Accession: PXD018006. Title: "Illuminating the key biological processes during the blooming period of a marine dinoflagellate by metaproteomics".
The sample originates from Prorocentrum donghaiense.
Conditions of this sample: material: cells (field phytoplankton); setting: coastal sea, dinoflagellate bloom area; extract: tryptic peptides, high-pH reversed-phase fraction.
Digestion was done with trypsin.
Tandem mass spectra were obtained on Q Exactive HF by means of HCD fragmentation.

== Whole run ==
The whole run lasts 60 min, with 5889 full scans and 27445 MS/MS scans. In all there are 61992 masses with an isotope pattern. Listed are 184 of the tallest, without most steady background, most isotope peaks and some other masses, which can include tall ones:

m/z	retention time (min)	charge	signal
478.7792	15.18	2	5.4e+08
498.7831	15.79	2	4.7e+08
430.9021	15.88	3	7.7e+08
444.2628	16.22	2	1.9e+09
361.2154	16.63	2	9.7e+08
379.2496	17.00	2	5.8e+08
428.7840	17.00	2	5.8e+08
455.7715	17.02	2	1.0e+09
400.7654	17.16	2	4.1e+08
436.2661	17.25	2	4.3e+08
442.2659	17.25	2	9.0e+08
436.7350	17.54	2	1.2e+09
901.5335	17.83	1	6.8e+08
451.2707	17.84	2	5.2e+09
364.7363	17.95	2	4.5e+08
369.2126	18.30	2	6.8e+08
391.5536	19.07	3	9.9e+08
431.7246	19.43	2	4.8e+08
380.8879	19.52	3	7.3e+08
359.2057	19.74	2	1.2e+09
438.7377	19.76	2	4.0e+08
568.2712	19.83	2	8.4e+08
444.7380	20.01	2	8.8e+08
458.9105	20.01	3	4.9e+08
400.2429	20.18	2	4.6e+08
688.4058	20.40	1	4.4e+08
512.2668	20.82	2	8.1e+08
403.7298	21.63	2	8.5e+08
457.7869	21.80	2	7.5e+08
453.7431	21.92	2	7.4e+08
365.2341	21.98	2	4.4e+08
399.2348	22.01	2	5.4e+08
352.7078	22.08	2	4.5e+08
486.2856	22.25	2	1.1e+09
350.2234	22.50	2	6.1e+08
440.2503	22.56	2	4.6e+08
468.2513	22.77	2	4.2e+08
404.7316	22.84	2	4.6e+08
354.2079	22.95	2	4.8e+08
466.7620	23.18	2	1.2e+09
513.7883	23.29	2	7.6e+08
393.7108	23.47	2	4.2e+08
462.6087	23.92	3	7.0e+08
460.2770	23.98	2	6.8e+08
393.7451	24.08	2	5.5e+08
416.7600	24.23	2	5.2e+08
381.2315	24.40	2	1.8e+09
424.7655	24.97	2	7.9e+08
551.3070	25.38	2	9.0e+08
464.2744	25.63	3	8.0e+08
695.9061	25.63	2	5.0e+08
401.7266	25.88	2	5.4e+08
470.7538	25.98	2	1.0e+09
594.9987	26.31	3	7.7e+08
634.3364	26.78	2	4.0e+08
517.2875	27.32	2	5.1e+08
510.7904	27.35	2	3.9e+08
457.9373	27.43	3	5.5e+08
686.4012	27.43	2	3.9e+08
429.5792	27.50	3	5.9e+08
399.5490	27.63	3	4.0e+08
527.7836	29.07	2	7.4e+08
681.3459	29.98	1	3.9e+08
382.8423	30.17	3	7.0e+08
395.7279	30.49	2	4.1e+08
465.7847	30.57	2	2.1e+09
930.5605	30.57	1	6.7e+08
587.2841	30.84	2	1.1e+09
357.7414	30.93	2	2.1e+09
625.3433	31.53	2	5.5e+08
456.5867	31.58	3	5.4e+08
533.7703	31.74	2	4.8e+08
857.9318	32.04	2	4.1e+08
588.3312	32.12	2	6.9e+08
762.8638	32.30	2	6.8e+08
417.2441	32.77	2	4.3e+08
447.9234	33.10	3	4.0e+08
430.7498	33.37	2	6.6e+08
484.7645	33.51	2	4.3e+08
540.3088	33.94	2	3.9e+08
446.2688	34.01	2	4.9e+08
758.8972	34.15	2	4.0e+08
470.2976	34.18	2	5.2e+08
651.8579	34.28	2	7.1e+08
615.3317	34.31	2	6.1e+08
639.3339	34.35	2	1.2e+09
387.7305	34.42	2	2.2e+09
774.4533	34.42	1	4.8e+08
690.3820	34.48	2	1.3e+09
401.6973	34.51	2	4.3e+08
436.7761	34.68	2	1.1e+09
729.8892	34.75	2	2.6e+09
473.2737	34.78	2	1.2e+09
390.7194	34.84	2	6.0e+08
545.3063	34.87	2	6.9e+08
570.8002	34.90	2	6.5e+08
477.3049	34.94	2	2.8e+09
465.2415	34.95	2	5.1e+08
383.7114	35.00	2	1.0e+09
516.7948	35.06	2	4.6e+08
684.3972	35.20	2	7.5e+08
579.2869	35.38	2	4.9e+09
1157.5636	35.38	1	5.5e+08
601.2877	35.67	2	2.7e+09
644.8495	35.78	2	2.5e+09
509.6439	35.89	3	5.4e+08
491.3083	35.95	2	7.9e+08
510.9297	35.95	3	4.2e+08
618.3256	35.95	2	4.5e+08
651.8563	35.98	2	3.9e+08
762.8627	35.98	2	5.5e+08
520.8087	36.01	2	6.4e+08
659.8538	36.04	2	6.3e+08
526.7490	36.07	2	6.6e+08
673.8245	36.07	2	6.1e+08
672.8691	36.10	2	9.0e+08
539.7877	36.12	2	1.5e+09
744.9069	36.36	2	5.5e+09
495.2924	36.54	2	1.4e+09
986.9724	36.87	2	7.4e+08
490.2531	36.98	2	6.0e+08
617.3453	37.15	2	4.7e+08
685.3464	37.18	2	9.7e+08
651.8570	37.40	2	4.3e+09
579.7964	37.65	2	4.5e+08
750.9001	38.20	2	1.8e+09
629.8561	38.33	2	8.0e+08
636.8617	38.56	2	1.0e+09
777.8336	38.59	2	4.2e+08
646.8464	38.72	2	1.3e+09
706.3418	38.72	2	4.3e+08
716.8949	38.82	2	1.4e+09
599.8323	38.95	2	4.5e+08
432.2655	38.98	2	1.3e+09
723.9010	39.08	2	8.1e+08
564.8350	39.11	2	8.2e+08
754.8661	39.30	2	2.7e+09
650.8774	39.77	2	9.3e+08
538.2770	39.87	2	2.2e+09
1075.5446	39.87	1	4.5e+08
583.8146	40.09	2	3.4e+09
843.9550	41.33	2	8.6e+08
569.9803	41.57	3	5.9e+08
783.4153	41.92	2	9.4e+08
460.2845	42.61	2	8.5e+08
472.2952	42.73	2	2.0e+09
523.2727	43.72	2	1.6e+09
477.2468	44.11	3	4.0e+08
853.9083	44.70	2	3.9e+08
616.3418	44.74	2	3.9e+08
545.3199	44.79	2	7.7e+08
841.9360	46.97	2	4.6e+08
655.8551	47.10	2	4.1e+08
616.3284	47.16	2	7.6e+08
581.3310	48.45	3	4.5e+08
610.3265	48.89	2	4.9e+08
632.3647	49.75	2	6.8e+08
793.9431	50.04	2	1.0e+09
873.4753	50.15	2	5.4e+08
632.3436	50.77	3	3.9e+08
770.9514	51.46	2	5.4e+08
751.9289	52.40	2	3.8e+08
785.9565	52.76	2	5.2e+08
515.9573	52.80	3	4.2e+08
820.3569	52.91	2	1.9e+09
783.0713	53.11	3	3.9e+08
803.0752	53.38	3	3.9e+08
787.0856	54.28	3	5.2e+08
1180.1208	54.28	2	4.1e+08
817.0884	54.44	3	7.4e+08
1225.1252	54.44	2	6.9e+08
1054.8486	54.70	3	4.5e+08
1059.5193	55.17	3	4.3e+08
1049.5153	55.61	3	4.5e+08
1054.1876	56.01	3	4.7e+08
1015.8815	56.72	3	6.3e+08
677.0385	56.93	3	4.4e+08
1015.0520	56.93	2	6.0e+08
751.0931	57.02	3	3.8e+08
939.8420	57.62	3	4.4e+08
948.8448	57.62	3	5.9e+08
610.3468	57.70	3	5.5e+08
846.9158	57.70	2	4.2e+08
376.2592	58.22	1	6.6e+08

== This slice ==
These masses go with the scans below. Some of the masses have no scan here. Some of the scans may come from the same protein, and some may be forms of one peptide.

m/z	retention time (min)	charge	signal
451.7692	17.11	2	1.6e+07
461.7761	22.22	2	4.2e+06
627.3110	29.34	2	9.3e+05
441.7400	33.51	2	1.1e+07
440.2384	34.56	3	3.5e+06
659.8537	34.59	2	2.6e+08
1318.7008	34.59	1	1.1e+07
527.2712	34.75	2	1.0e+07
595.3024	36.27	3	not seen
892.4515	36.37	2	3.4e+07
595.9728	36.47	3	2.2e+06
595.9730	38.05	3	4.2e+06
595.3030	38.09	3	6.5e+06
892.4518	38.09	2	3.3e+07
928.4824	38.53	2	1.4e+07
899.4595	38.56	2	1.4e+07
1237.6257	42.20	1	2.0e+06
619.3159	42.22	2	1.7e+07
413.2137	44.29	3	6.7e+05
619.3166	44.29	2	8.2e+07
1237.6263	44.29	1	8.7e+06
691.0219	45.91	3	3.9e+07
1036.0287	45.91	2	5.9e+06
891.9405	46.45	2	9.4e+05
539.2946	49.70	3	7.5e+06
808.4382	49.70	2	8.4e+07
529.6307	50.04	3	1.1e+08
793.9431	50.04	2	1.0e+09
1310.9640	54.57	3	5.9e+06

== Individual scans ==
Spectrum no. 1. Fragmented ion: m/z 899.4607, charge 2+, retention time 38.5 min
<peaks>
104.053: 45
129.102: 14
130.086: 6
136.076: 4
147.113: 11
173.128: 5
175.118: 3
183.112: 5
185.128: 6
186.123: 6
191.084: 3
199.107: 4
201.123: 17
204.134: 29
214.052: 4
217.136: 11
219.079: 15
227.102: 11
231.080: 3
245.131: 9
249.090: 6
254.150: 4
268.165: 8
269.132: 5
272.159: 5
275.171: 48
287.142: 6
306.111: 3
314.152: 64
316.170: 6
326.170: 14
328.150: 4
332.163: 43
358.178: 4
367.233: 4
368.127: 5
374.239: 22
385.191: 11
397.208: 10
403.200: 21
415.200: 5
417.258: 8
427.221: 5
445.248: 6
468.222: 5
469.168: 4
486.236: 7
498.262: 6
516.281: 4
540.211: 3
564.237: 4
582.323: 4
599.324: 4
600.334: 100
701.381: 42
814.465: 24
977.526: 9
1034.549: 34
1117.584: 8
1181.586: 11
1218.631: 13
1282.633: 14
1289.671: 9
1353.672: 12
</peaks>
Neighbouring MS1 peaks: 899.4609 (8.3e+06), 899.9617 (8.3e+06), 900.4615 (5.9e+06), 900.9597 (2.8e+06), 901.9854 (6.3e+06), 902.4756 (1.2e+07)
Assigned peaks: 147.113 = y1; 204.134 = y2; 275.171 = y3; 374.239 = y4; 600.334 = y6; 701.381 = y7; 814.465 = y8; 977.526 = y9; 1034.549 = y10; 1181.586 = y11; 1282.633 = y12; 1353.672 = y13; 201.123 = b2; 332.163 = b3; 445.248 = b4; 516.281 = b5; 129.102 = y1-18; 130.086 = y1-17; 186.123 = y2-18; 582.323 = y6-18; 1117.584 = y11-64; 1218.631 = y12-64; 1289.671 = y13-64; 183.112 = b2-18; 314.152 = b3-18; 599.324 = b6-18; 173.128 = a2; 185.128 = int LA; 191.084 = int SM-28; 199.107 = int TP; 217.136 = int ML-28; 219.079 = int SM; 227.102 = int PE; 231.080 = int TM[Oxidation]-18; 245.131 = int ML; 249.090 = int TM[Oxidation]; 306.111 = int TM[Oxidation]G; 316.170 = int MLA; 326.170 = int PEV; 328.150 = int TPE; 368.127 = int M[Oxidation]GY; 397.208 = int PEVA; 403.200 = int SMLA; 104.053 = immonium M; 136.076 = immonium Y
Top hit: ISMLATM[Oxidation]GYITPEVAGK [0.99]

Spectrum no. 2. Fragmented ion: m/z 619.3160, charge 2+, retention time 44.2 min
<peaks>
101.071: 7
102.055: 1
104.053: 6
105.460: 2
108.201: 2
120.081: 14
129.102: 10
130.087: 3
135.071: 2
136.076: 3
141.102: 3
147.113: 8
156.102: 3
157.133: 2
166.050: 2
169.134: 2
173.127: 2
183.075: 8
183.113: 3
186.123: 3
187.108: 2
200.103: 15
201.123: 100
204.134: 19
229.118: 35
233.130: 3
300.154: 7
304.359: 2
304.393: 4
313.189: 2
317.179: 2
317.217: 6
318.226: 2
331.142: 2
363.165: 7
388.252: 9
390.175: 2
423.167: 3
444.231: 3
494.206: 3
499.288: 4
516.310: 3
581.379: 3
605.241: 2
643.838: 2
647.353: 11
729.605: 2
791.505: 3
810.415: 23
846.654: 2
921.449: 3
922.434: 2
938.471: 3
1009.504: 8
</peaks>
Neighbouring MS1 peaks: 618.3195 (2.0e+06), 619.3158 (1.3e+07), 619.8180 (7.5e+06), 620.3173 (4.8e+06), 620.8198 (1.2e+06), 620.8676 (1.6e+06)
Assigned peaks: 147.113 = y1; 204.134 = y2; 317.217 = y3; 388.252 = y4; 516.310 = y5; 647.353 = y6; 810.415 = y7; 938.471 = y8; 1009.504 = y9; 229.118 = b2; 300.154 = b3; 129.102 = y1-18; 130.087 = y1-17; 186.123 = y2-18; 187.108 = y2-17; 499.288 = y5-17; 921.449 = y8-17; 201.123 = a2; 200.103 = int AQ; 313.189 = int IAQ; 331.142 = int MQA; 363.165 = int AQY; 423.167 = int QYM; 494.206 = int AQYM; 101.071 = immonium Q; 104.053 = immonium M; 136.076 = immonium Y
Top hit: DIAQYMQALGK [0.99]

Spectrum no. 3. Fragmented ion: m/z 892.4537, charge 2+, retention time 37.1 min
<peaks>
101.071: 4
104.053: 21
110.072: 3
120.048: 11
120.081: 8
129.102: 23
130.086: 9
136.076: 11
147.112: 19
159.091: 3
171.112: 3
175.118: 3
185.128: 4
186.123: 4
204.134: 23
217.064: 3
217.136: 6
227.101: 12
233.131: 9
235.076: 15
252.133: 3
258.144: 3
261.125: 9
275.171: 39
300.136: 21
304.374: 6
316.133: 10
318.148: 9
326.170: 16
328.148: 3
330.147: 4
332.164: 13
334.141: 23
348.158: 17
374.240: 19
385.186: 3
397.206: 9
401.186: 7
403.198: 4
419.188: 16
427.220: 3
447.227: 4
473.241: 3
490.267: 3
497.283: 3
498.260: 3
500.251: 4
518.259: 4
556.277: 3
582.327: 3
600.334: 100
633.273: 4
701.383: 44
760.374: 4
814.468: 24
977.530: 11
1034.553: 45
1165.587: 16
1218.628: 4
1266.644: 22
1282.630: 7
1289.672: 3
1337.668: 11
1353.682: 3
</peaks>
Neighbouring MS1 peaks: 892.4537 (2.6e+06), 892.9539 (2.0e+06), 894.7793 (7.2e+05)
Assigned peaks: 147.112 = y1; 204.134 = y2; 275.171 = y3; 374.240 = y4; 600.334 = y6; 701.383 = y7; 814.468 = y8; 977.530 = y9; 1034.553 = y10; 1165.587 = y11; 1266.644 = y12; 1337.668 = y13; 334.141 = b3; 447.227 = b4; 518.259 = b5; 129.102 = y1-18; 130.086 = y1-17; 186.123 = y2-18; 258.144 = y3-17; 582.327 = y6-18; 316.133 = b3-18; 500.251 = b5-18; 490.267 = a5; 171.112 = int VA; 185.128 = int LA; 217.064 = int SM[Oxidation]-18; 227.101 = int PE; 233.131 = int M[Oxidation]L-28; 235.076 = int SM[Oxidation]; 261.125 = int M[Oxidation]L; 326.170 = int PEV; 328.148 = int TPE; 330.147 = int SM[Oxidation]L-18; 332.164 = int M[Oxidation]LA; 348.158 = int SM[Oxidation]L; 397.206 = int PEVA; 427.220 = int TPEV; 104.053 = immonium M; 136.076 = immonium Y
Top hit: VSM[Oxidation]LATMGYITPEVAGK [0.99]

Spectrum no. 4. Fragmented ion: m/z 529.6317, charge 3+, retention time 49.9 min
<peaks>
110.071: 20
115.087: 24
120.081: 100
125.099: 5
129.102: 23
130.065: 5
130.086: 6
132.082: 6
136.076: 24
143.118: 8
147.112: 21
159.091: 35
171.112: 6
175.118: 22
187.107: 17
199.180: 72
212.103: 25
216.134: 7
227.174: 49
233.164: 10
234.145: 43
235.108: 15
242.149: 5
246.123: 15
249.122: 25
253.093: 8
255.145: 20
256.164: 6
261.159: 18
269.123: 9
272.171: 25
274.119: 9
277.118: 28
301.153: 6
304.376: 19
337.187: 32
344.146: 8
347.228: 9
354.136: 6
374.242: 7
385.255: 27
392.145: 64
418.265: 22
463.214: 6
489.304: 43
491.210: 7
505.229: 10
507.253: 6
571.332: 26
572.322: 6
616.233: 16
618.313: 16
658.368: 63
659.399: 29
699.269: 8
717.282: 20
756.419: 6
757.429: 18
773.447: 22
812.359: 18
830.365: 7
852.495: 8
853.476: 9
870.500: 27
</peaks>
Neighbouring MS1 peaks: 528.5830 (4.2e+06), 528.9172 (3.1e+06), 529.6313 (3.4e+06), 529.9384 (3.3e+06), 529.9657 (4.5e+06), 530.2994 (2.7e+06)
Assigned peaks: 147.112 = y1; 234.145 = y2; 347.228 = y3; 418.265 = y4; 489.304 = y5; 659.399 = y7; 773.447 = y8; 870.500 = y9; 227.174 = b2; 374.242 = b3; 618.313 = b5; 129.102 = y1-18; 130.086 = y1-17; 216.134 = y2-18; 756.419 = y8-17; 852.495 = y9-18; 853.476 = y9-17; 199.180 = a2; 242.149 = int GLA; 256.164 = int LAA; 269.123 = int PNG; 344.146 = int EDV; 392.145 = int FED; 491.210 = int FEDV; 505.229 = int LFED; 120.081 = immonium F
Top hit: ILFEDVPNGLAALSK [0.99]

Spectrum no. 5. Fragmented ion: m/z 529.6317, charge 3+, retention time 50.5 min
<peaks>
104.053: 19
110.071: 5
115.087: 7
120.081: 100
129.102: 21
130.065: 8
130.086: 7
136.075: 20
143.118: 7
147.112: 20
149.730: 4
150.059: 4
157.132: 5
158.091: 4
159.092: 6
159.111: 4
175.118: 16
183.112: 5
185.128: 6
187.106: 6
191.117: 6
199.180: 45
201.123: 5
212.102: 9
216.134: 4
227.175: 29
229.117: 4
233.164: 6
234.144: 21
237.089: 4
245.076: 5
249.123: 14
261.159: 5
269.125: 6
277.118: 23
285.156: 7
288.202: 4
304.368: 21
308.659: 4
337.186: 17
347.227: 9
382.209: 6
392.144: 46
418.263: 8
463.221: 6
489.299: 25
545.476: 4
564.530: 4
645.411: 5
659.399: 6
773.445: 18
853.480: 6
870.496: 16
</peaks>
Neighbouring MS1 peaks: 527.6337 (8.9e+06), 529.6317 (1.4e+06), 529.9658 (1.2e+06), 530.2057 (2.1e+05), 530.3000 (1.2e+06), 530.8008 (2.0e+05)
The same precursor as scan 4. The peaks in common include scan 4's y1, y2, y3, y4, y5, y7, y8 and y9.
Assigned peaks: 147.112 = y1; 234.144 = y2; 347.227 = y3; 418.263 = y4; 489.299 = y5; 659.399 = y7; 773.445 = y8; 870.496 = y9; 227.175 = b2; 129.102 = y1-18; 130.086 = y1-17; 216.134 = y2-18; 201.123 = y4-17^2; 853.480 = y9-17; 199.180 = a2; 157.132 = int LA-28; 185.128 = int LA; 212.102 = int PN; 233.164 = int LF-28; 245.076 = int ED; 249.123 = int FE-28; 261.159 = int LF; 269.125 = int PNG; 277.118 = int FE; 285.156 = int NGL; 392.144 = int FED; 120.081 = immonium F
Top hit: ILFEDVPNGLAALSK [0.99]

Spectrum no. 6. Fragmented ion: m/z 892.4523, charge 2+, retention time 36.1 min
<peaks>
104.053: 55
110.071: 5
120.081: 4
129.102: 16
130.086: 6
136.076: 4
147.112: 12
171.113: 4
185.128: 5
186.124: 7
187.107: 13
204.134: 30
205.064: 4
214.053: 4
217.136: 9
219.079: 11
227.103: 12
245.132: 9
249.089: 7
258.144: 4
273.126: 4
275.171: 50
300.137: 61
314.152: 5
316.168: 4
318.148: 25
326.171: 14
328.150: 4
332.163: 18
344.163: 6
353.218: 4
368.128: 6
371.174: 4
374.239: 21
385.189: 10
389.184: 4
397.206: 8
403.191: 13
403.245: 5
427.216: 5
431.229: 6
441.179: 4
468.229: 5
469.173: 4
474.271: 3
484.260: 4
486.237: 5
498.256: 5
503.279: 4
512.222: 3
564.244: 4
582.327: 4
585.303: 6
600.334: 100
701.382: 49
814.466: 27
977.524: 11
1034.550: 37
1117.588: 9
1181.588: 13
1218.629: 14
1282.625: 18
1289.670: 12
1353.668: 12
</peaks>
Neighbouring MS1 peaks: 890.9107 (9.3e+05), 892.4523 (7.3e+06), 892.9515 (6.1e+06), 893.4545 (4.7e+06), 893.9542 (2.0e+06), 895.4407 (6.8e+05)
Same precursor as scan 3. A modification may sit on another residue here, which would move the fragments between the two sites. Shared peaks include scan 3's y2, y3, y4, y6, y7, y8, y9 and y10.
Assigned peaks: 147.112 = y1; 204.134 = y2; 275.171 = y3; 374.239 = y4; 503.279 = y5; 600.334 = y6; 701.382 = y7; 814.466 = y8; 977.524 = y9; 1034.550 = y10; 1181.588 = y11; 1282.625 = y12; 1353.668 = y13; 187.107 = b2; 318.148 = b3; 431.229 = b4; 129.102 = y1-18; 130.086 = y1-17; 186.124 = y2-18; 258.144 = y3-17; 582.327 = y6-18; 1117.588 = y11-64; 1218.629 = y12-64; 1289.670 = y13-64; 300.137 = b3-18; 484.260 = b5-18; 585.303 = b6-18; 171.113 = int VA; 185.128 = int LA; 205.064 = int M[Oxidation]G; 217.136 = int ML-28; 219.079 = int SM; 227.103 = int PE; 245.132 = int ML; 249.089 = int TM[Oxidation]; 314.152 = int SML-18; 316.168 = int MLA; 326.171 = int PEV; 328.150 = int TPE; 332.163 = int SML; 368.128 = int M[Oxidation]GY; 397.206 = int PEVA; 427.216 = int TPEV; 469.173 = int TM[Oxidation]GY; 104.053 = immonium M; 136.076 = immonium Y
Top hit: VSMLATM[Oxidation]GYITPEVAGK [0.99]

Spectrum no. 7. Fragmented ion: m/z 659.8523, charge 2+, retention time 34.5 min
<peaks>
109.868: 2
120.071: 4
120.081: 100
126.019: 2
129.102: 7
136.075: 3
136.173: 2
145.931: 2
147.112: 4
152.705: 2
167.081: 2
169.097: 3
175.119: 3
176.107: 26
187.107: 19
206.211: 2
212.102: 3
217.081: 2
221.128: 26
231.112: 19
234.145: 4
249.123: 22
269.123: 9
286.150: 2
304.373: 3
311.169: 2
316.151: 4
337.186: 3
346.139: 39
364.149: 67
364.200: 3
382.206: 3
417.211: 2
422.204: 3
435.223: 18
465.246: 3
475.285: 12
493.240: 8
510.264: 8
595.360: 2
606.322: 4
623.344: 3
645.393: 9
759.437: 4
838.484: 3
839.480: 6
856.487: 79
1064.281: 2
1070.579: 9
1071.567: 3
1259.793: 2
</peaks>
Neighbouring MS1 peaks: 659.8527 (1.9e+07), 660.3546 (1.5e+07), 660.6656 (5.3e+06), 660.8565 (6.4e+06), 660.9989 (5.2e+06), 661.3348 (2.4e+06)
Assigned peaks: 147.112 = y1; 234.145 = y2; 475.285 = y5; 645.393 = y7; 759.437 = y8; 856.487 = y9; 1070.579 = y11; 249.123 = b2; 364.149 = b3; 129.102 = y1-18; 838.484 = y9-18; 231.112 = b2-18; 346.139 = b3-18; 221.128 = a2; 212.102 = int PN; 217.081 = int TD; 269.123 = int PNG; 311.169 = int VPN; 316.151 = int TDV; 382.206 = int PNGL; 510.264 = int PNGLGA; 120.081 = immonium F
Top hit: FTDVPNGLGALSK [0.99]

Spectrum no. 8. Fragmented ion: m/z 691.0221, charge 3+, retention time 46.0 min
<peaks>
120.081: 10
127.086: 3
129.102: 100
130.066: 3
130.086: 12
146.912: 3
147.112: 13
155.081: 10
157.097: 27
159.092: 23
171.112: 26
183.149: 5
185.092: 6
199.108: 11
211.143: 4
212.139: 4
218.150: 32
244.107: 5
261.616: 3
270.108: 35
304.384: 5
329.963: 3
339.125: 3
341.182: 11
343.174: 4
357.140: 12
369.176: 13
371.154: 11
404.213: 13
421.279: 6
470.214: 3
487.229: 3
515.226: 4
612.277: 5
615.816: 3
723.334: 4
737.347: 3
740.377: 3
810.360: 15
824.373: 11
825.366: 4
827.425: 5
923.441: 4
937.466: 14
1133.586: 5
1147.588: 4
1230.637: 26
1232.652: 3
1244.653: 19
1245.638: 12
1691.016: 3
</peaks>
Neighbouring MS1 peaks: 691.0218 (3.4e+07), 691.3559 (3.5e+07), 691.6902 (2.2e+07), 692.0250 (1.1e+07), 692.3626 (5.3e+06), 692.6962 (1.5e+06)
Assigned peaks: 147.112 = y1; 218.150 = y2; 404.213 = y4; 723.334 = y7; 810.360 = y8; 923.441 = y9; 1133.586 = y11; 1230.637 = y12; 615.816 = y12^2; 199.108 = b2; 371.154 = b4; 129.102 = y1-18; 130.086 = y1-17; 1244.653 = b12-17; 171.112 = a2; 270.108 = int PGD; 343.174 = int VGW; 369.176 = int PGDV; 421.279 = int PPLL; 612.277 = int PGDVGW; 120.081 = immonium F; 159.092 = immonium W
Top hit: TPGDVGWKPPLLSGFDGEAK [0.99]

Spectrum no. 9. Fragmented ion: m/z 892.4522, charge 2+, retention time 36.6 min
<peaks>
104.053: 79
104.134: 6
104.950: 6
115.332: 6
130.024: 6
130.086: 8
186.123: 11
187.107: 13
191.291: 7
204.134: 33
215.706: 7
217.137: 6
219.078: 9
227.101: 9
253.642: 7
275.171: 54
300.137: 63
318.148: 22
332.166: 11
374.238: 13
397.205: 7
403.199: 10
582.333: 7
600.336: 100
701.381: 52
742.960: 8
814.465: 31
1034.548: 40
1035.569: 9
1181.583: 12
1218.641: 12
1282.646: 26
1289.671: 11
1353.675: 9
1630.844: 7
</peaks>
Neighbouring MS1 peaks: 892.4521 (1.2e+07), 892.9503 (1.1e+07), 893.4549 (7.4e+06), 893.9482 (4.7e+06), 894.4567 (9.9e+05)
The same precursor as scan 6. Recurring here: scan 6's y3, y4, y6, y7, y8, y10, y11 and y13.
Assigned peaks: 204.134 = y2; 275.171 = y3; 374.238 = y4; 600.336 = y6; 701.381 = y7; 814.465 = y8; 1034.548 = y10; 1181.583 = y11; 1353.675 = y13; 187.107 = b2; 318.148 = b3; 130.086 = y1-17; 186.123 = y2-18; 1218.641 = y12-64; 1289.671 = y13-64; 300.137 = b3-18; 219.078 = int SM; 227.101 = int PE; 332.166 = int SML; 397.205 = int PEVA; 403.199 = int SMLA; 104.053 = immonium M
Top hit: VSMLATM[Oxidation]GYITPEVAGK [0.99]

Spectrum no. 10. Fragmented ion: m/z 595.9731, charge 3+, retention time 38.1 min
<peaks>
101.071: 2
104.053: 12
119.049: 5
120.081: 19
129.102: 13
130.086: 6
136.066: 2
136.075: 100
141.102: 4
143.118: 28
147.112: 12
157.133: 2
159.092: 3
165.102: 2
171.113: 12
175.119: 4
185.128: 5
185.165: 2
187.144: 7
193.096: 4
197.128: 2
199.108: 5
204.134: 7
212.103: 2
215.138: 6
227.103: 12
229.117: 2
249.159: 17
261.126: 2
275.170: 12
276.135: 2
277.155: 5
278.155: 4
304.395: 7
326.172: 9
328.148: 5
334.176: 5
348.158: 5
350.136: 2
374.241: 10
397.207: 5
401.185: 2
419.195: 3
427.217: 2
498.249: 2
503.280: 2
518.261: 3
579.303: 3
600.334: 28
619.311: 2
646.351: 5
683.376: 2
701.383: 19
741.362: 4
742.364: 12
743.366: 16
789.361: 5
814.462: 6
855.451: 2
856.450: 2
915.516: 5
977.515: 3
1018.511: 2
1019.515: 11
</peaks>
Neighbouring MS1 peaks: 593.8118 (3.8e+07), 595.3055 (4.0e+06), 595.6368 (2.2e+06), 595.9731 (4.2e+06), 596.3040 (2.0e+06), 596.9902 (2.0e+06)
Assigned peaks: 147.112 = y1; 204.134 = y2; 275.170 = y3; 374.241 = y4; 503.280 = y5; 600.334 = y6; 701.383 = y7; 814.462 = y8; 977.515 = y9; 518.261 = b5; 619.311 = b6; 129.102 = y1-18; 130.086 = y1-17; 683.376 = y7-18; 789.361 = b8-18; 1019.515 = b10-64; 143.118 = int VA-28; 157.133 = int LA-28; 171.113 = int VA; 185.128 = int LA; 187.144 = int IT-28; 197.128 = int IT-18; 199.108 = int TP; 215.138 = int IT; 227.103 = int PE; 229.117 = int EV; 249.159 = int YI-28; 261.126 = int M[Oxidation]L; 277.155 = int YI; 326.172 = int PEV; 328.148 = int TPE; 334.176 = int GYI; 348.158 = int SM[Oxidation]L; 397.207 = int PEVA; 419.195 = int SM[Oxidation]LA; 427.217 = int TPEV; 104.053 = immonium M; 136.075 = immonium Y
Top hit: VSM[Oxidation]LATMGYITPEVAGK selected as M+2 [0.98]

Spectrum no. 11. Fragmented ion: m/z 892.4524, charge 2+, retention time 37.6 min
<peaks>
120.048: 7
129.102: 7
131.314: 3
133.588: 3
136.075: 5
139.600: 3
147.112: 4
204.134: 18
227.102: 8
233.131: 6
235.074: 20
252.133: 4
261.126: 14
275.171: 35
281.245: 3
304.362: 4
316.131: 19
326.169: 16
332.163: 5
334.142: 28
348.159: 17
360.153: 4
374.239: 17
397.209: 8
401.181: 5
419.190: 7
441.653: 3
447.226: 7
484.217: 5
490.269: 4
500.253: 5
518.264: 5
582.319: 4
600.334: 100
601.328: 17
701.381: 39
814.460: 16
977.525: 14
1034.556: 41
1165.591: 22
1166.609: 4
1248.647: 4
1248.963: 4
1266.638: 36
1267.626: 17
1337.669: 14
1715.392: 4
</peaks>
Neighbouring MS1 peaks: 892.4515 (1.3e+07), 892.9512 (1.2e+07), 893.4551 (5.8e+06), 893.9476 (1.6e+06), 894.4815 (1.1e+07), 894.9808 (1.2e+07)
The same precursor as scan 6, but 2 min later. A modification may sit on another residue here, which would move the fragments between the two sites. Recurring here: scan 6's y2, y3, y4, y6, y7, y8, y9 and y10.
Assigned peaks: 147.112 = y1; 204.134 = y2; 275.171 = y3; 374.239 = y4; 600.334 = y6; 701.381 = y7; 814.460 = y8; 977.525 = y9; 1034.556 = y10; 1165.591 = y11; 1266.638 = y12; 1337.669 = y13; 334.142 = b3; 447.226 = b4; 518.264 = b5; 129.102 = y1-18; 582.319 = y6-18; 316.131 = b3-18; 500.253 = b5-18; 490.269 = a5; 227.102 = int PE; 233.131 = int M[Oxidation]L-28; 235.074 = int SM[Oxidation]; 261.126 = int M[Oxidation]L; 326.169 = int PEV; 332.163 = int M[Oxidation]LA; 348.159 = int SM[Oxidation]L; 397.209 = int PEVA; 136.075 = immonium Y
Top hit: VSM[Oxidation]LATMGYITPEVAGK [0.99]

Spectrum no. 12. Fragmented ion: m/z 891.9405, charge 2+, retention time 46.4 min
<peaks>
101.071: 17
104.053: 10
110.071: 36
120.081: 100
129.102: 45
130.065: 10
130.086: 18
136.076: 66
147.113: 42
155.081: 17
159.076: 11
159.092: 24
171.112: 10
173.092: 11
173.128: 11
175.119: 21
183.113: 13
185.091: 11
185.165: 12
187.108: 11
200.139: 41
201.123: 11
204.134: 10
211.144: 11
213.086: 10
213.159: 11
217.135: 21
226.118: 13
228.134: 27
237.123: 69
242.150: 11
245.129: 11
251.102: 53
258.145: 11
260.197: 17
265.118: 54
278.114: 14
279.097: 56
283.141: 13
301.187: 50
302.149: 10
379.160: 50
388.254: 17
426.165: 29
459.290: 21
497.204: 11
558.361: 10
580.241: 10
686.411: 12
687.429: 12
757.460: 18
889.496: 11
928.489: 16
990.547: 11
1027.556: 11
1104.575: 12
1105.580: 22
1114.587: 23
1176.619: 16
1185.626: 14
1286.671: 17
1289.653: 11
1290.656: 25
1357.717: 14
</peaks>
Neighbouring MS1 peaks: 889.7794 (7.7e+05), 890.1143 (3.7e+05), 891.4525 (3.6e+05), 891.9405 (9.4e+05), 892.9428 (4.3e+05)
Assigned peaks: 147.113 = y1; 204.134 = y2; 301.187 = y3; 928.489 = y8; 1027.556 = y9; 1114.587 = y10; 1185.626 = y11; 1286.671 = y12; 1357.717 = y13; 279.097 = b2; 426.165 = b3; 497.204 = b4; 129.102 = y1-18; 130.086 = y1-17; 187.108 = y2-17; 580.241 = b5-18; 251.102 = a2; 155.081 = int PG; 159.076 = int AS; 173.092 = int AT; 258.145 = int ASV; 110.071 = immonium H; 120.081 = immonium F; 136.076 = immonium Y
Top hit: DYFATASVELFTHPGK [0.99]

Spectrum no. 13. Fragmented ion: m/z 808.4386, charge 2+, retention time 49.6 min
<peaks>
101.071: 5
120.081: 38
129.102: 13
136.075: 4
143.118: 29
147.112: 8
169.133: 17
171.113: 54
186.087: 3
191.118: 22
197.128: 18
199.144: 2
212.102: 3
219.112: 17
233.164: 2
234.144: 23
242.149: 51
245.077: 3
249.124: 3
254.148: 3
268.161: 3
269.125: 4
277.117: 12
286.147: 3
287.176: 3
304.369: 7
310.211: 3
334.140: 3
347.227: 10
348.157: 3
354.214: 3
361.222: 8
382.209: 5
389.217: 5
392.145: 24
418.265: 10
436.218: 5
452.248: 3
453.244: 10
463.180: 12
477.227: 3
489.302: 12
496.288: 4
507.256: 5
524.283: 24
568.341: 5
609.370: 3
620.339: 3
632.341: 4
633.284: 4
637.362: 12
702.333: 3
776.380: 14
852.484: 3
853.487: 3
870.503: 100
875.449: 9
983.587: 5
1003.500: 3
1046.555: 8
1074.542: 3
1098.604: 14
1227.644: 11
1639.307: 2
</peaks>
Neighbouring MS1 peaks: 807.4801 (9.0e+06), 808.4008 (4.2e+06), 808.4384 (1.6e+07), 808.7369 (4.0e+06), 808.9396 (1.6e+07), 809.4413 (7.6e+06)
Assigned peaks: 147.112 = y1; 234.144 = y2; 347.227 = y3; 418.265 = y4; 489.302 = y5; 870.503 = y9; 983.587 = y10; 1098.604 = y11; 1227.644 = y12; 171.113 = b2; 242.149 = b3; 389.217 = b4; 633.284 = b6; 129.102 = y1-18; 852.484 = y9-18; 143.118 = a2; 361.222 = a4; 191.118 = int AF-28; 212.102 = int PN; 219.112 = int AF; 245.077 = int ED; 249.124 = int FE-28; 269.125 = int PNG; 277.117 = int FE; 348.157 = int AFE; 382.209 = int IPNG; 392.145 = int FED; 453.244 = int PNGLA; 463.180 = int AFED; 524.283 = int PNGLAA; 120.081 = immonium F
Top hit: GLAFEDIPNGLAAISK [0.99]

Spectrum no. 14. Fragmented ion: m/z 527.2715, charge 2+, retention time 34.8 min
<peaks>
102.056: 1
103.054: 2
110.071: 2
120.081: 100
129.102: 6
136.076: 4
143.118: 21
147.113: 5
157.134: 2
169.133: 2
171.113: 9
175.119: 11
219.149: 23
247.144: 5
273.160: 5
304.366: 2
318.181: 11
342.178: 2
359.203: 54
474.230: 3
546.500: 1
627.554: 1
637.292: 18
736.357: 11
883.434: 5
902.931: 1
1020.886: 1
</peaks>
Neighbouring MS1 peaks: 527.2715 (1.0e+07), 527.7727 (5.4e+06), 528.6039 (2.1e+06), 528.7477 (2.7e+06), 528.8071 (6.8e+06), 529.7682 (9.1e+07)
Assigned peaks: 175.119 = y1; 359.203 = y3; 474.230 = y4; 637.292 = y5; 736.357 = y6; 883.434 = y7; 171.113 = b2; 318.181 = b3; 342.178 = y3-17; 143.118 = a2; 219.149 = int FV-28; 247.144 = int FV; 120.081 = immonium F; 136.076 = immonium Y
Top hit: GLFVYDPSR [0.99]

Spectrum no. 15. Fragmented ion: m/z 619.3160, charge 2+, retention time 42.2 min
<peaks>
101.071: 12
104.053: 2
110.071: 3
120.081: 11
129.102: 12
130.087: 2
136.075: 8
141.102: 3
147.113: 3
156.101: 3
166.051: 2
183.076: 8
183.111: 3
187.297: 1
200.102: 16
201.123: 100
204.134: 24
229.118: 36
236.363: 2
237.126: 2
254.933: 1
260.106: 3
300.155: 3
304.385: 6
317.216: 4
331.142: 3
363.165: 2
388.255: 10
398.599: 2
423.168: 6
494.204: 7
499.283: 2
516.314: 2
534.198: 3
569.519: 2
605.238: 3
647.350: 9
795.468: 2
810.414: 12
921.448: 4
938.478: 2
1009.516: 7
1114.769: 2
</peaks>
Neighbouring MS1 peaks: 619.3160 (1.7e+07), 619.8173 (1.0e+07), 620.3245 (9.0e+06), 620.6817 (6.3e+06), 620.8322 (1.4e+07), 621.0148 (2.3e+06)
Same precursor as scan 2, but 2 min earlier. Recurring here: that scan's y2, y3, y4, y5, y6, y7, y8 and y9.
Assigned peaks: 147.113 = y1; 204.134 = y2; 317.216 = y3; 388.255 = y4; 516.314 = y5; 647.350 = y6; 810.414 = y7; 938.478 = y8; 1009.516 = y9; 229.118 = b2; 300.155 = b3; 129.102 = y1-18; 130.087 = y1-17; 499.283 = y5-17; 921.448 = y8-17; 201.123 = a2; 200.102 = int AQ; 260.106 = int MQ; 331.142 = int MQA; 363.165 = int AQY; 423.168 = int QYM; 494.204 = int AQYM; 101.071 = immonium Q; 104.053 = immonium M; 136.075 = immonium Y
Top hit: DIAQYMQALGK [0.99]

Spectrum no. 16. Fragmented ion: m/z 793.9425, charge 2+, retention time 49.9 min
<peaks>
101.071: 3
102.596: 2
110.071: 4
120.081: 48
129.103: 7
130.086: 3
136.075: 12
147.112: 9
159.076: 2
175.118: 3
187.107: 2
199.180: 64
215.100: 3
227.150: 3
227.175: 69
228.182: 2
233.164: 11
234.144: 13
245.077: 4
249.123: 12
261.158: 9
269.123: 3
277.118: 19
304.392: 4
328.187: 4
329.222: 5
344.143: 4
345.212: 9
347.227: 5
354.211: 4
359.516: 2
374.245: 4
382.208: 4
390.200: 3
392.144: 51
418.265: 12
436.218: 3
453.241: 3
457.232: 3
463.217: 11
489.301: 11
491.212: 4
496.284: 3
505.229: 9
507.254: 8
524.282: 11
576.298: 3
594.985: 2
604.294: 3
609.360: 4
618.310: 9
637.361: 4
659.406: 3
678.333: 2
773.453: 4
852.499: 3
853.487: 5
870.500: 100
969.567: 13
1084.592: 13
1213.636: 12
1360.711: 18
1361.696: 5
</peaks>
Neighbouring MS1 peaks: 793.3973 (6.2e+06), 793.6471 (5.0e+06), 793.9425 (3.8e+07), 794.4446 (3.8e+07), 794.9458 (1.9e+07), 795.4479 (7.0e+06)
Same neutral mass as scan 4, in a different charge state and at about the same time. Shared peaks include that scan's y1, y2, y3, y4, y5, y7, y8 and y9.
Assigned peaks: 147.112 = y1; 234.144 = y2; 347.227 = y3; 418.265 = y4; 489.301 = y5; 659.406 = y7; 773.453 = y8; 870.500 = y9; 969.567 = y10; 1084.592 = y11; 1213.636 = y12; 1360.711 = y13; 227.175 = b2; 374.245 = b3; 618.310 = b5; 129.103 = y1-18; 130.086 = y1-17; 199.180 = a2; 187.107 = int DV-28; 215.100 = int DV; 233.164 = int LF-28; 245.077 = int ED; 249.123 = int FE-28; 261.158 = int LF; 269.123 = int PNG; 277.118 = int FE; 344.143 = int EDV; 382.208 = int PNGL; 390.200 = int LFE; 392.144 = int FED; 453.241 = int PNGLA; 491.212 = int FEDV; 505.229 = int LFED; 524.282 = int PNGLAA; 120.081 = immonium F
Top hit: ILFEDVPNGLAALSK [0.99]

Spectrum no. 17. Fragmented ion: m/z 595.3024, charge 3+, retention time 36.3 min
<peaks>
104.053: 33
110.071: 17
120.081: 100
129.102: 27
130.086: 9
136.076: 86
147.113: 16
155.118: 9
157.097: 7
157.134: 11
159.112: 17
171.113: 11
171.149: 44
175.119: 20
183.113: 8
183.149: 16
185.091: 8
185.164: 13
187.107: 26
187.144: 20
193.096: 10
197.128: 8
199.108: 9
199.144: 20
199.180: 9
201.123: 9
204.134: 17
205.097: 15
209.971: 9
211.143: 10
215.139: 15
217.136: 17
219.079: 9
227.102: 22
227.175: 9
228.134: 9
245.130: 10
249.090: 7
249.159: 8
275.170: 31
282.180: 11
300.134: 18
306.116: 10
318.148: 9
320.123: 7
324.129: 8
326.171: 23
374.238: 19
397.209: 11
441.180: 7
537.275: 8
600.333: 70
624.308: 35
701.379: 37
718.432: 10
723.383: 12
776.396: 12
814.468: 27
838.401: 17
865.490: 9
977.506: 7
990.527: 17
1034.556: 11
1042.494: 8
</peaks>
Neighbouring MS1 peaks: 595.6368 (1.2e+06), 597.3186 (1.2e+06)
Same neutral mass as scan 9, at another charge and at about the same time. The peaks in common include that scan's b3, y2, y3, y4, y6, y7, y8 and y10.
Assigned peaks: 147.113 = y1; 204.134 = y2; 275.170 = y3; 374.238 = y4; 600.333 = y6; 701.379 = y7; 814.468 = y8; 1034.556 = y10; 187.107 = b2; 318.148 = b3; 129.102 = y1-18; 130.086 = y1-17; 300.134 = b3-18; 159.112 = a2; 228.134 = int VAG; 326.171 = int PEV; 397.209 = int PEVA; 104.053 = immonium M; 136.076 = immonium Y
Top hit: VSMLATM[Oxidation]GYITPEVAGK [0.99]

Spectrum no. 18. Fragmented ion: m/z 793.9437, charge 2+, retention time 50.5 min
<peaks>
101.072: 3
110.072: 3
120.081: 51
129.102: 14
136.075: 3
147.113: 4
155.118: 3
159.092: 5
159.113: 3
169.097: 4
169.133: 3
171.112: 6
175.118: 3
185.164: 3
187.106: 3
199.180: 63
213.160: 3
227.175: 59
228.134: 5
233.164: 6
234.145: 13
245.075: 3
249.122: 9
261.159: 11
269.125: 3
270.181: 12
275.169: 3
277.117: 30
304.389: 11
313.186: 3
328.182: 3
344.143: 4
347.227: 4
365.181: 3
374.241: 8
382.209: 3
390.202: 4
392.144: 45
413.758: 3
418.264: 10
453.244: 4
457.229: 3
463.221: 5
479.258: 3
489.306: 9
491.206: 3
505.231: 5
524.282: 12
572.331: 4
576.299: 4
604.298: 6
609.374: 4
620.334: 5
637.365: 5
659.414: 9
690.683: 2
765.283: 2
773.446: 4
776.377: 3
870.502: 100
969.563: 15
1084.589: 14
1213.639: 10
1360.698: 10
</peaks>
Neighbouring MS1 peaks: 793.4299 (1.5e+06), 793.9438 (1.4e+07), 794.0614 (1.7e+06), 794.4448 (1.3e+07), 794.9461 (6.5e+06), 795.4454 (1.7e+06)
Same neutral mass as scan 4, in a different charge state. Shared peaks include that scan's y1, y2, y3, y4, y5, y7, y8 and y9.
Assigned peaks: 147.113 = y1; 234.145 = y2; 347.227 = y3; 418.264 = y4; 489.306 = y5; 659.414 = y7; 773.446 = y8; 870.502 = y9; 969.563 = y10; 1084.589 = y11; 1213.639 = y12; 1360.698 = y13; 227.175 = b2; 374.241 = b3; 129.102 = y1-18; 199.180 = a2; 171.112 = int GL; 233.164 = int LF-28; 245.075 = int ED; 249.122 = int FE-28; 261.159 = int LF; 269.125 = int PNG; 277.117 = int FE; 313.186 = int GLAA; 344.143 = int EDV; 382.209 = int PNGL; 390.202 = int LFE; 392.144 = int FED; 453.244 = int PNGLA; 505.231 = int LFED; 524.282 = int PNGLAA; 120.081 = immonium F
Top hit: ILFEDVPNGLAALSK [0.99]

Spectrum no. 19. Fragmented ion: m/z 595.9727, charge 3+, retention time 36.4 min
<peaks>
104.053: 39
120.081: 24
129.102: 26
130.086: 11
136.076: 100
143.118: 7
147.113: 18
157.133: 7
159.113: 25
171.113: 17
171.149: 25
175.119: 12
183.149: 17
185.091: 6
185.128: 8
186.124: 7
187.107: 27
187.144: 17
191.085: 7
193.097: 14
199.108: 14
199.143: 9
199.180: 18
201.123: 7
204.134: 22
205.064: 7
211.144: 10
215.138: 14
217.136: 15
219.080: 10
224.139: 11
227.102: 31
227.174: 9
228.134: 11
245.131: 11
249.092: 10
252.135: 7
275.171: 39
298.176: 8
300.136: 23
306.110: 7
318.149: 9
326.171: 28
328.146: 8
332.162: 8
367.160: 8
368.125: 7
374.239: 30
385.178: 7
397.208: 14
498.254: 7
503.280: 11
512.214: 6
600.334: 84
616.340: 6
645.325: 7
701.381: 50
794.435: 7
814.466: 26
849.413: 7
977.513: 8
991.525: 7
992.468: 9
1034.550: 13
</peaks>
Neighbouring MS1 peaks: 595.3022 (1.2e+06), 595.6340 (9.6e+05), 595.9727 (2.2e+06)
Assigned peaks: 147.113 = y1; 204.134 = y2; 275.171 = y3; 374.239 = y4; 503.280 = y5; 600.334 = y6; 701.381 = y7; 814.466 = y8; 1034.550 = y10; 187.107 = b2; 318.149 = b3; 129.102 = y1-18; 130.086 = y1-17; 186.124 = y2-18; 300.136 = b3-18; 159.113 = a2; 143.118 = int VA-28; 157.133 = int LA-28; 171.113 = int VA; 185.128 = int LA; 187.144 = int IT-28; 191.085 = int SM-28; 199.108 = int TP; 205.064 = int M[Oxidation]G; 215.138 = int IT; 217.136 = int ML-28; 219.080 = int SM; 227.102 = int PE; 228.134 = int VAG; 245.131 = int ML; 249.092 = int TM[Oxidation]; 306.110 = int TM[Oxidation]G; 326.171 = int PEV; 332.162 = int SML; 368.125 = int M[Oxidation]GY; 397.208 = int PEVA; 104.053 = immonium M; 136.076 = immonium Y
Top hit: VSMLATM[Oxidation]GYITPEVAGK selected as M+2 [0.99]

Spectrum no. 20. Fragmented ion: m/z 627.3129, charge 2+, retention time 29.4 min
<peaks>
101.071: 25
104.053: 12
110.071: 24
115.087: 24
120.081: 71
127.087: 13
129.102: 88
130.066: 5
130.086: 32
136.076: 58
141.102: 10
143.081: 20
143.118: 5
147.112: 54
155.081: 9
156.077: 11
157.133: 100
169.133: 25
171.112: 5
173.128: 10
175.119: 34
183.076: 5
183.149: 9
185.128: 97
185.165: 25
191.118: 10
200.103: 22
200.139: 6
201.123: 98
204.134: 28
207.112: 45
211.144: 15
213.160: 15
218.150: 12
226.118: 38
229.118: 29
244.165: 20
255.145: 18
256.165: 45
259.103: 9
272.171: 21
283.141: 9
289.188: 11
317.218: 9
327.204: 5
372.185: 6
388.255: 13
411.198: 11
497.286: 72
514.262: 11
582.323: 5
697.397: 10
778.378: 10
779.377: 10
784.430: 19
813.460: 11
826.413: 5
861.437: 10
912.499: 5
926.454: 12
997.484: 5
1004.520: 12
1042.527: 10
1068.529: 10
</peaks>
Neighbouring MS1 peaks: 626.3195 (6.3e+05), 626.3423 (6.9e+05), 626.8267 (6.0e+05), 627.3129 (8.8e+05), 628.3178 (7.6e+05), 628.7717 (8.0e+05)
Relative to scan 2, the neutral mass is about 15.99 Da heavier. Recurring here: that scan's b2, y1, y2, y3 and y4. Moved by the same mass: scan 2's y7 to 826.413.
Assigned peaks: 147.112 = y1; 204.134 = y2; 317.218 = y3; 388.255 = y4; 826.413 = y7; 229.118 = b2; 129.102 = y1-18; 130.086 = y1-17; 201.123 = a2; 101.071 = immonium Q; 104.053 = immonium M; 136.076 = immonium Y
Top hit: DIAQYM[Oxidation]QALGK [0.99]

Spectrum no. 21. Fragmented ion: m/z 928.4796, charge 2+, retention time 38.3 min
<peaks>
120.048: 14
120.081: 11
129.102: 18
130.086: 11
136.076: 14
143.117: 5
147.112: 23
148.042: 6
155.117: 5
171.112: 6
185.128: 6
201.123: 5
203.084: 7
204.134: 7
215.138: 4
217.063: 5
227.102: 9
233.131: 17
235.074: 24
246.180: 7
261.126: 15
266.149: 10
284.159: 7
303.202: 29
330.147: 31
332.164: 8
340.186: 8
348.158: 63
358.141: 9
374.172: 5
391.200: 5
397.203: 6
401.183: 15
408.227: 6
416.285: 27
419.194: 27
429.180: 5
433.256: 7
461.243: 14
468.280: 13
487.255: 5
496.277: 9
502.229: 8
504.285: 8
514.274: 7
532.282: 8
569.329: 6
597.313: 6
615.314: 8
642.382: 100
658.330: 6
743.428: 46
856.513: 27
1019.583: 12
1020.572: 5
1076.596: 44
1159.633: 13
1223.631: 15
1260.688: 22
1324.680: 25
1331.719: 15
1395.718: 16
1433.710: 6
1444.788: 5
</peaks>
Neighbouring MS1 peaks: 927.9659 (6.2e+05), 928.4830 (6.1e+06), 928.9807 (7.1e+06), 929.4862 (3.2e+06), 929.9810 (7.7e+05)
Assigned peaks: 147.112 = y1; 204.134 = y2; 303.202 = y3; 416.285 = y4; 642.382 = y6; 743.428 = y7; 856.513 = y8; 1019.583 = y9; 1076.596 = y10; 1223.631 = y11; 1324.680 = y12; 1395.718 = y13; 201.123 = b2; 348.158 = b3; 461.243 = b4; 532.282 = b5; 129.102 = y1-18; 130.086 = y1-17; 1159.633 = y11-64; 1260.688 = y12-64; 1331.719 = y13-64; 284.159 = b3-64; 330.147 = b3-18; 468.280 = b5-64; 569.329 = b6-64; 615.314 = b6-18; 504.285 = a5; 185.128 = int LA; 215.138 = int IT; 217.063 = int SM[Oxidation]-18; 227.102 = int PE; 233.131 = int M[Oxidation]L-28; 235.074 = int SM[Oxidation]; 261.126 = int M[Oxidation]L; 332.164 = int M[Oxidation]LA; 340.186 = int PEL; 419.194 = int SM[Oxidation]LA; 496.277 = int PELVG; 136.076 = immonium Y
Top hit: ISM[Oxidation]LATM[Oxidation]GYITPELVGK [0.99]

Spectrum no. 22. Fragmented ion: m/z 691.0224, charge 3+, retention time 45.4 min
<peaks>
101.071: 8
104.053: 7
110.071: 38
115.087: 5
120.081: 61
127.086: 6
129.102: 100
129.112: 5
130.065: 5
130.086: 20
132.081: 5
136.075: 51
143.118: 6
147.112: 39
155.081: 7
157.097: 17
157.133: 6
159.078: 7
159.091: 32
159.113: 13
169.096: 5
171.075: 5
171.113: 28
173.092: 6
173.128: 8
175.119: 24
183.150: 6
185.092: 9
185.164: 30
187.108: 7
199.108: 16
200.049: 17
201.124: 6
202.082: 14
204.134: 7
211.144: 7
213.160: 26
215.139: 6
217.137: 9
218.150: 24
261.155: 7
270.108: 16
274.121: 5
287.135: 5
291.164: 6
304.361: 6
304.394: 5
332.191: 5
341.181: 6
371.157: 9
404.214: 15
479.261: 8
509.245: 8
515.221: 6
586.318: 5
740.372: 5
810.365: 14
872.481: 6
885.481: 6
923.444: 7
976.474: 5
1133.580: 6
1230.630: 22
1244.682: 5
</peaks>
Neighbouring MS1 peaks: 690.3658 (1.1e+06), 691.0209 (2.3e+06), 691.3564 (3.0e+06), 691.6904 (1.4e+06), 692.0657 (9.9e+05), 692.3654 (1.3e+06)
The same precursor as scan 8. Shared peaks include scan 8's b4, y1, y2, y4, y8, y9, y11 and y12.
Assigned peaks: 147.112 = y1; 218.150 = y2; 404.214 = y4; 810.365 = y8; 923.444 = y9; 1133.580 = y11; 1230.630 = y12; 199.108 = b2; 371.157 = b4; 129.102 = y1-18; 130.086 = y1-17; 201.124 = y2-17; 1244.682 = b12-17; 171.113 = a2; 270.108 = int PGD; 120.081 = immonium F; 159.091 = immonium W
Top hit: TPGDVGWKPPLLSGFDGEAK [0.90]

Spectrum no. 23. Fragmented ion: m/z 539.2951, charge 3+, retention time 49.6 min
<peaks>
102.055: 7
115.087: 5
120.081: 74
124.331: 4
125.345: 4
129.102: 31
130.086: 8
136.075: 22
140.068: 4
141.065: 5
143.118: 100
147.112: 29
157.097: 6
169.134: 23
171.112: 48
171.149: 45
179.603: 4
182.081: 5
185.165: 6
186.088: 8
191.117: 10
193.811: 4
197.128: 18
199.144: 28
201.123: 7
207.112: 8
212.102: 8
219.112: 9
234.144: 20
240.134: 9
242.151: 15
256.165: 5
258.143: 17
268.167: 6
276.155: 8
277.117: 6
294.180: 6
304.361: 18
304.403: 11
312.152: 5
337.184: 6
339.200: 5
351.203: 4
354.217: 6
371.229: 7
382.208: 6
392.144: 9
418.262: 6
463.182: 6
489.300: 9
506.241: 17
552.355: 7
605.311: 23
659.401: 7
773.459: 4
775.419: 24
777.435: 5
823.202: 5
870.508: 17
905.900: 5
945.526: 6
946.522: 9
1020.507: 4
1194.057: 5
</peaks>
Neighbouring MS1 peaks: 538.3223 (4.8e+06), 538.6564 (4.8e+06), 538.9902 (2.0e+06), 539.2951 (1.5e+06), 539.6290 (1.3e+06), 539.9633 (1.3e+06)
The same neutral mass as scan 13, in a different charge state and at about the same time. Recurring here: scan 13's b2, b3, y1, y2, y4, y5 and y9.
Assigned peaks: 147.112 = y1; 234.144 = y2; 418.262 = y4; 489.300 = y5; 659.401 = y7; 773.459 = y8; 870.508 = y9; 171.112 = b2; 242.151 = b3; 129.102 = y1-18; 130.086 = y1-17; 201.123 = y4-17^2; 143.118 = a2; 256.165 = int LAA; 382.208 = int IPNG; 392.144 = int FED; 463.182 = int AFED; 102.055 = immonium E; 120.081 = immonium F
Top hit: GLAFEDIPNGLAAISK [0.99]

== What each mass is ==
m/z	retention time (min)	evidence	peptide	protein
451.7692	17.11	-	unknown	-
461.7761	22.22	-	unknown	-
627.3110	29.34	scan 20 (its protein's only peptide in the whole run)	DIAQYM[Oxidation]QALGK	PCI domain-containing protein (A0ABN9WPV5) (rests on one peptide)
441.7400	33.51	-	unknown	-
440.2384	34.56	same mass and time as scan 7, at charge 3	FTDVPNGLGALSK	a variant or close relative of Uncharacterized protein (A0ABN9QZ43)
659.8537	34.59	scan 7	FTDVPNGLGALSK	a variant or close relative of Uncharacterized protein (A0ABN9QZ43)
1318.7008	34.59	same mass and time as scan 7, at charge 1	FTDVPNGLGALSK	a variant or close relative of Uncharacterized protein (A0ABN9QZ43)
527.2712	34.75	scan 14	GLFVYDPSR	a variant or close relative of Uncharacterized protein (A0ABN9QZ43)
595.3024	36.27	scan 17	VSMLATM[Oxidation]GYITPEVAGK	a variant or close relative of Uncharacterized protein (A0ABN9QZ43)
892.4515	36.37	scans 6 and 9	VSMLATM[Oxidation]GYITPEVAGK	a variant or close relative of Uncharacterized protein (A0ABN9QZ43)
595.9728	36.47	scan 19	VSMLATM[Oxidation]GYITPEVAGK selected as M+2	a variant or close relative of Uncharacterized protein (A0ABN9QZ43)
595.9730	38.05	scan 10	VSM[Oxidation]LATMGYITPEVAGK selected as M+2	a variant or close relative of Uncharacterized protein (A0ABN9QZ43)
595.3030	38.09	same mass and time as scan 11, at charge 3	VSM[Oxidation]LATMGYITPEVAGK	a variant or close relative of Uncharacterized protein (A0ABN9QZ43)
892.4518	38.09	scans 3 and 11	VSM[Oxidation]LATMGYITPEVAGK	a variant or close relative of Uncharacterized protein (A0ABN9QZ43)
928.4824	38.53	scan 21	ISM[Oxidation]LATM[Oxidation]GYITPELVGK	a variant or close relative of Uncharacterized protein (A0ABN9QZ43)
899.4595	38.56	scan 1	ISMLATM[Oxidation]GYITPEVAGK	a variant or close relative of Uncharacterized protein (A0ABN9QZ43)
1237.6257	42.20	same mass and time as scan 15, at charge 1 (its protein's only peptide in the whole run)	DIAQYMQALGK	PCI domain-containing protein (A0ABN9WPV5) (rests on one peptide)
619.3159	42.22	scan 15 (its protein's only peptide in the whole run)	DIAQYMQALGK	PCI domain-containing protein (A0ABN9WPV5) (rests on one peptide)
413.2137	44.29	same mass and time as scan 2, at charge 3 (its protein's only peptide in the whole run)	DIAQYMQALGK	PCI domain-containing protein (A0ABN9WPV5) (rests on one peptide)
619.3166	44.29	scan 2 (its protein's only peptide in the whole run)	DIAQYMQALGK	PCI domain-containing protein (A0ABN9WPV5) (rests on one peptide)
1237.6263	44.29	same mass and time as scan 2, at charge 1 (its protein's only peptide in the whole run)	DIAQYMQALGK	PCI domain-containing protein (A0ABN9WPV5) (rests on one peptide)
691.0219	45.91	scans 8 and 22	TPGDVGWKPPLLSGFDGEAK	a variant or close relative of Uncharacterized protein (A0ABN9QZ43)
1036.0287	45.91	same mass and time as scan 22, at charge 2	TPGDVGWKPPLLSGFDGEAK	a variant or close relative of Uncharacterized protein (A0ABN9QZ43)
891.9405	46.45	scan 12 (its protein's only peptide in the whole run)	DYFATASVELFTHPGK	Uncharacterized protein (A0ABN9WI98) (rests on one peptide)
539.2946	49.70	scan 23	GLAFEDIPNGLAAISK	a variant or close relative of Uncharacterized protein (A0ABN9QZ43)
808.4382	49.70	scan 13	GLAFEDIPNGLAAISK	a variant or close relative of Uncharacterized protein (A0ABN9QZ43)
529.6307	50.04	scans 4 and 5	ILFEDVPNGLAALSK	a variant or close relative of Uncharacterized protein (A0ABN9QZ43)
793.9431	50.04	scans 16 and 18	ILFEDVPNGLAALSK	a variant or close relative of Uncharacterized protein (A0ABN9QZ43)
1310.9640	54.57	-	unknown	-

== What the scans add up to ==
- Scans 1, 3, 4, 5, 6, 7, 8, 9, 10, 11, 13, 14, 16, 17, 18, 19, 21, 22 and 23: 8 peptides of Uncharacterized protein (PCOR1329_LOCUS16203, A0ABN9QZ43, Prorocentrum cordatum) or of its close relatives.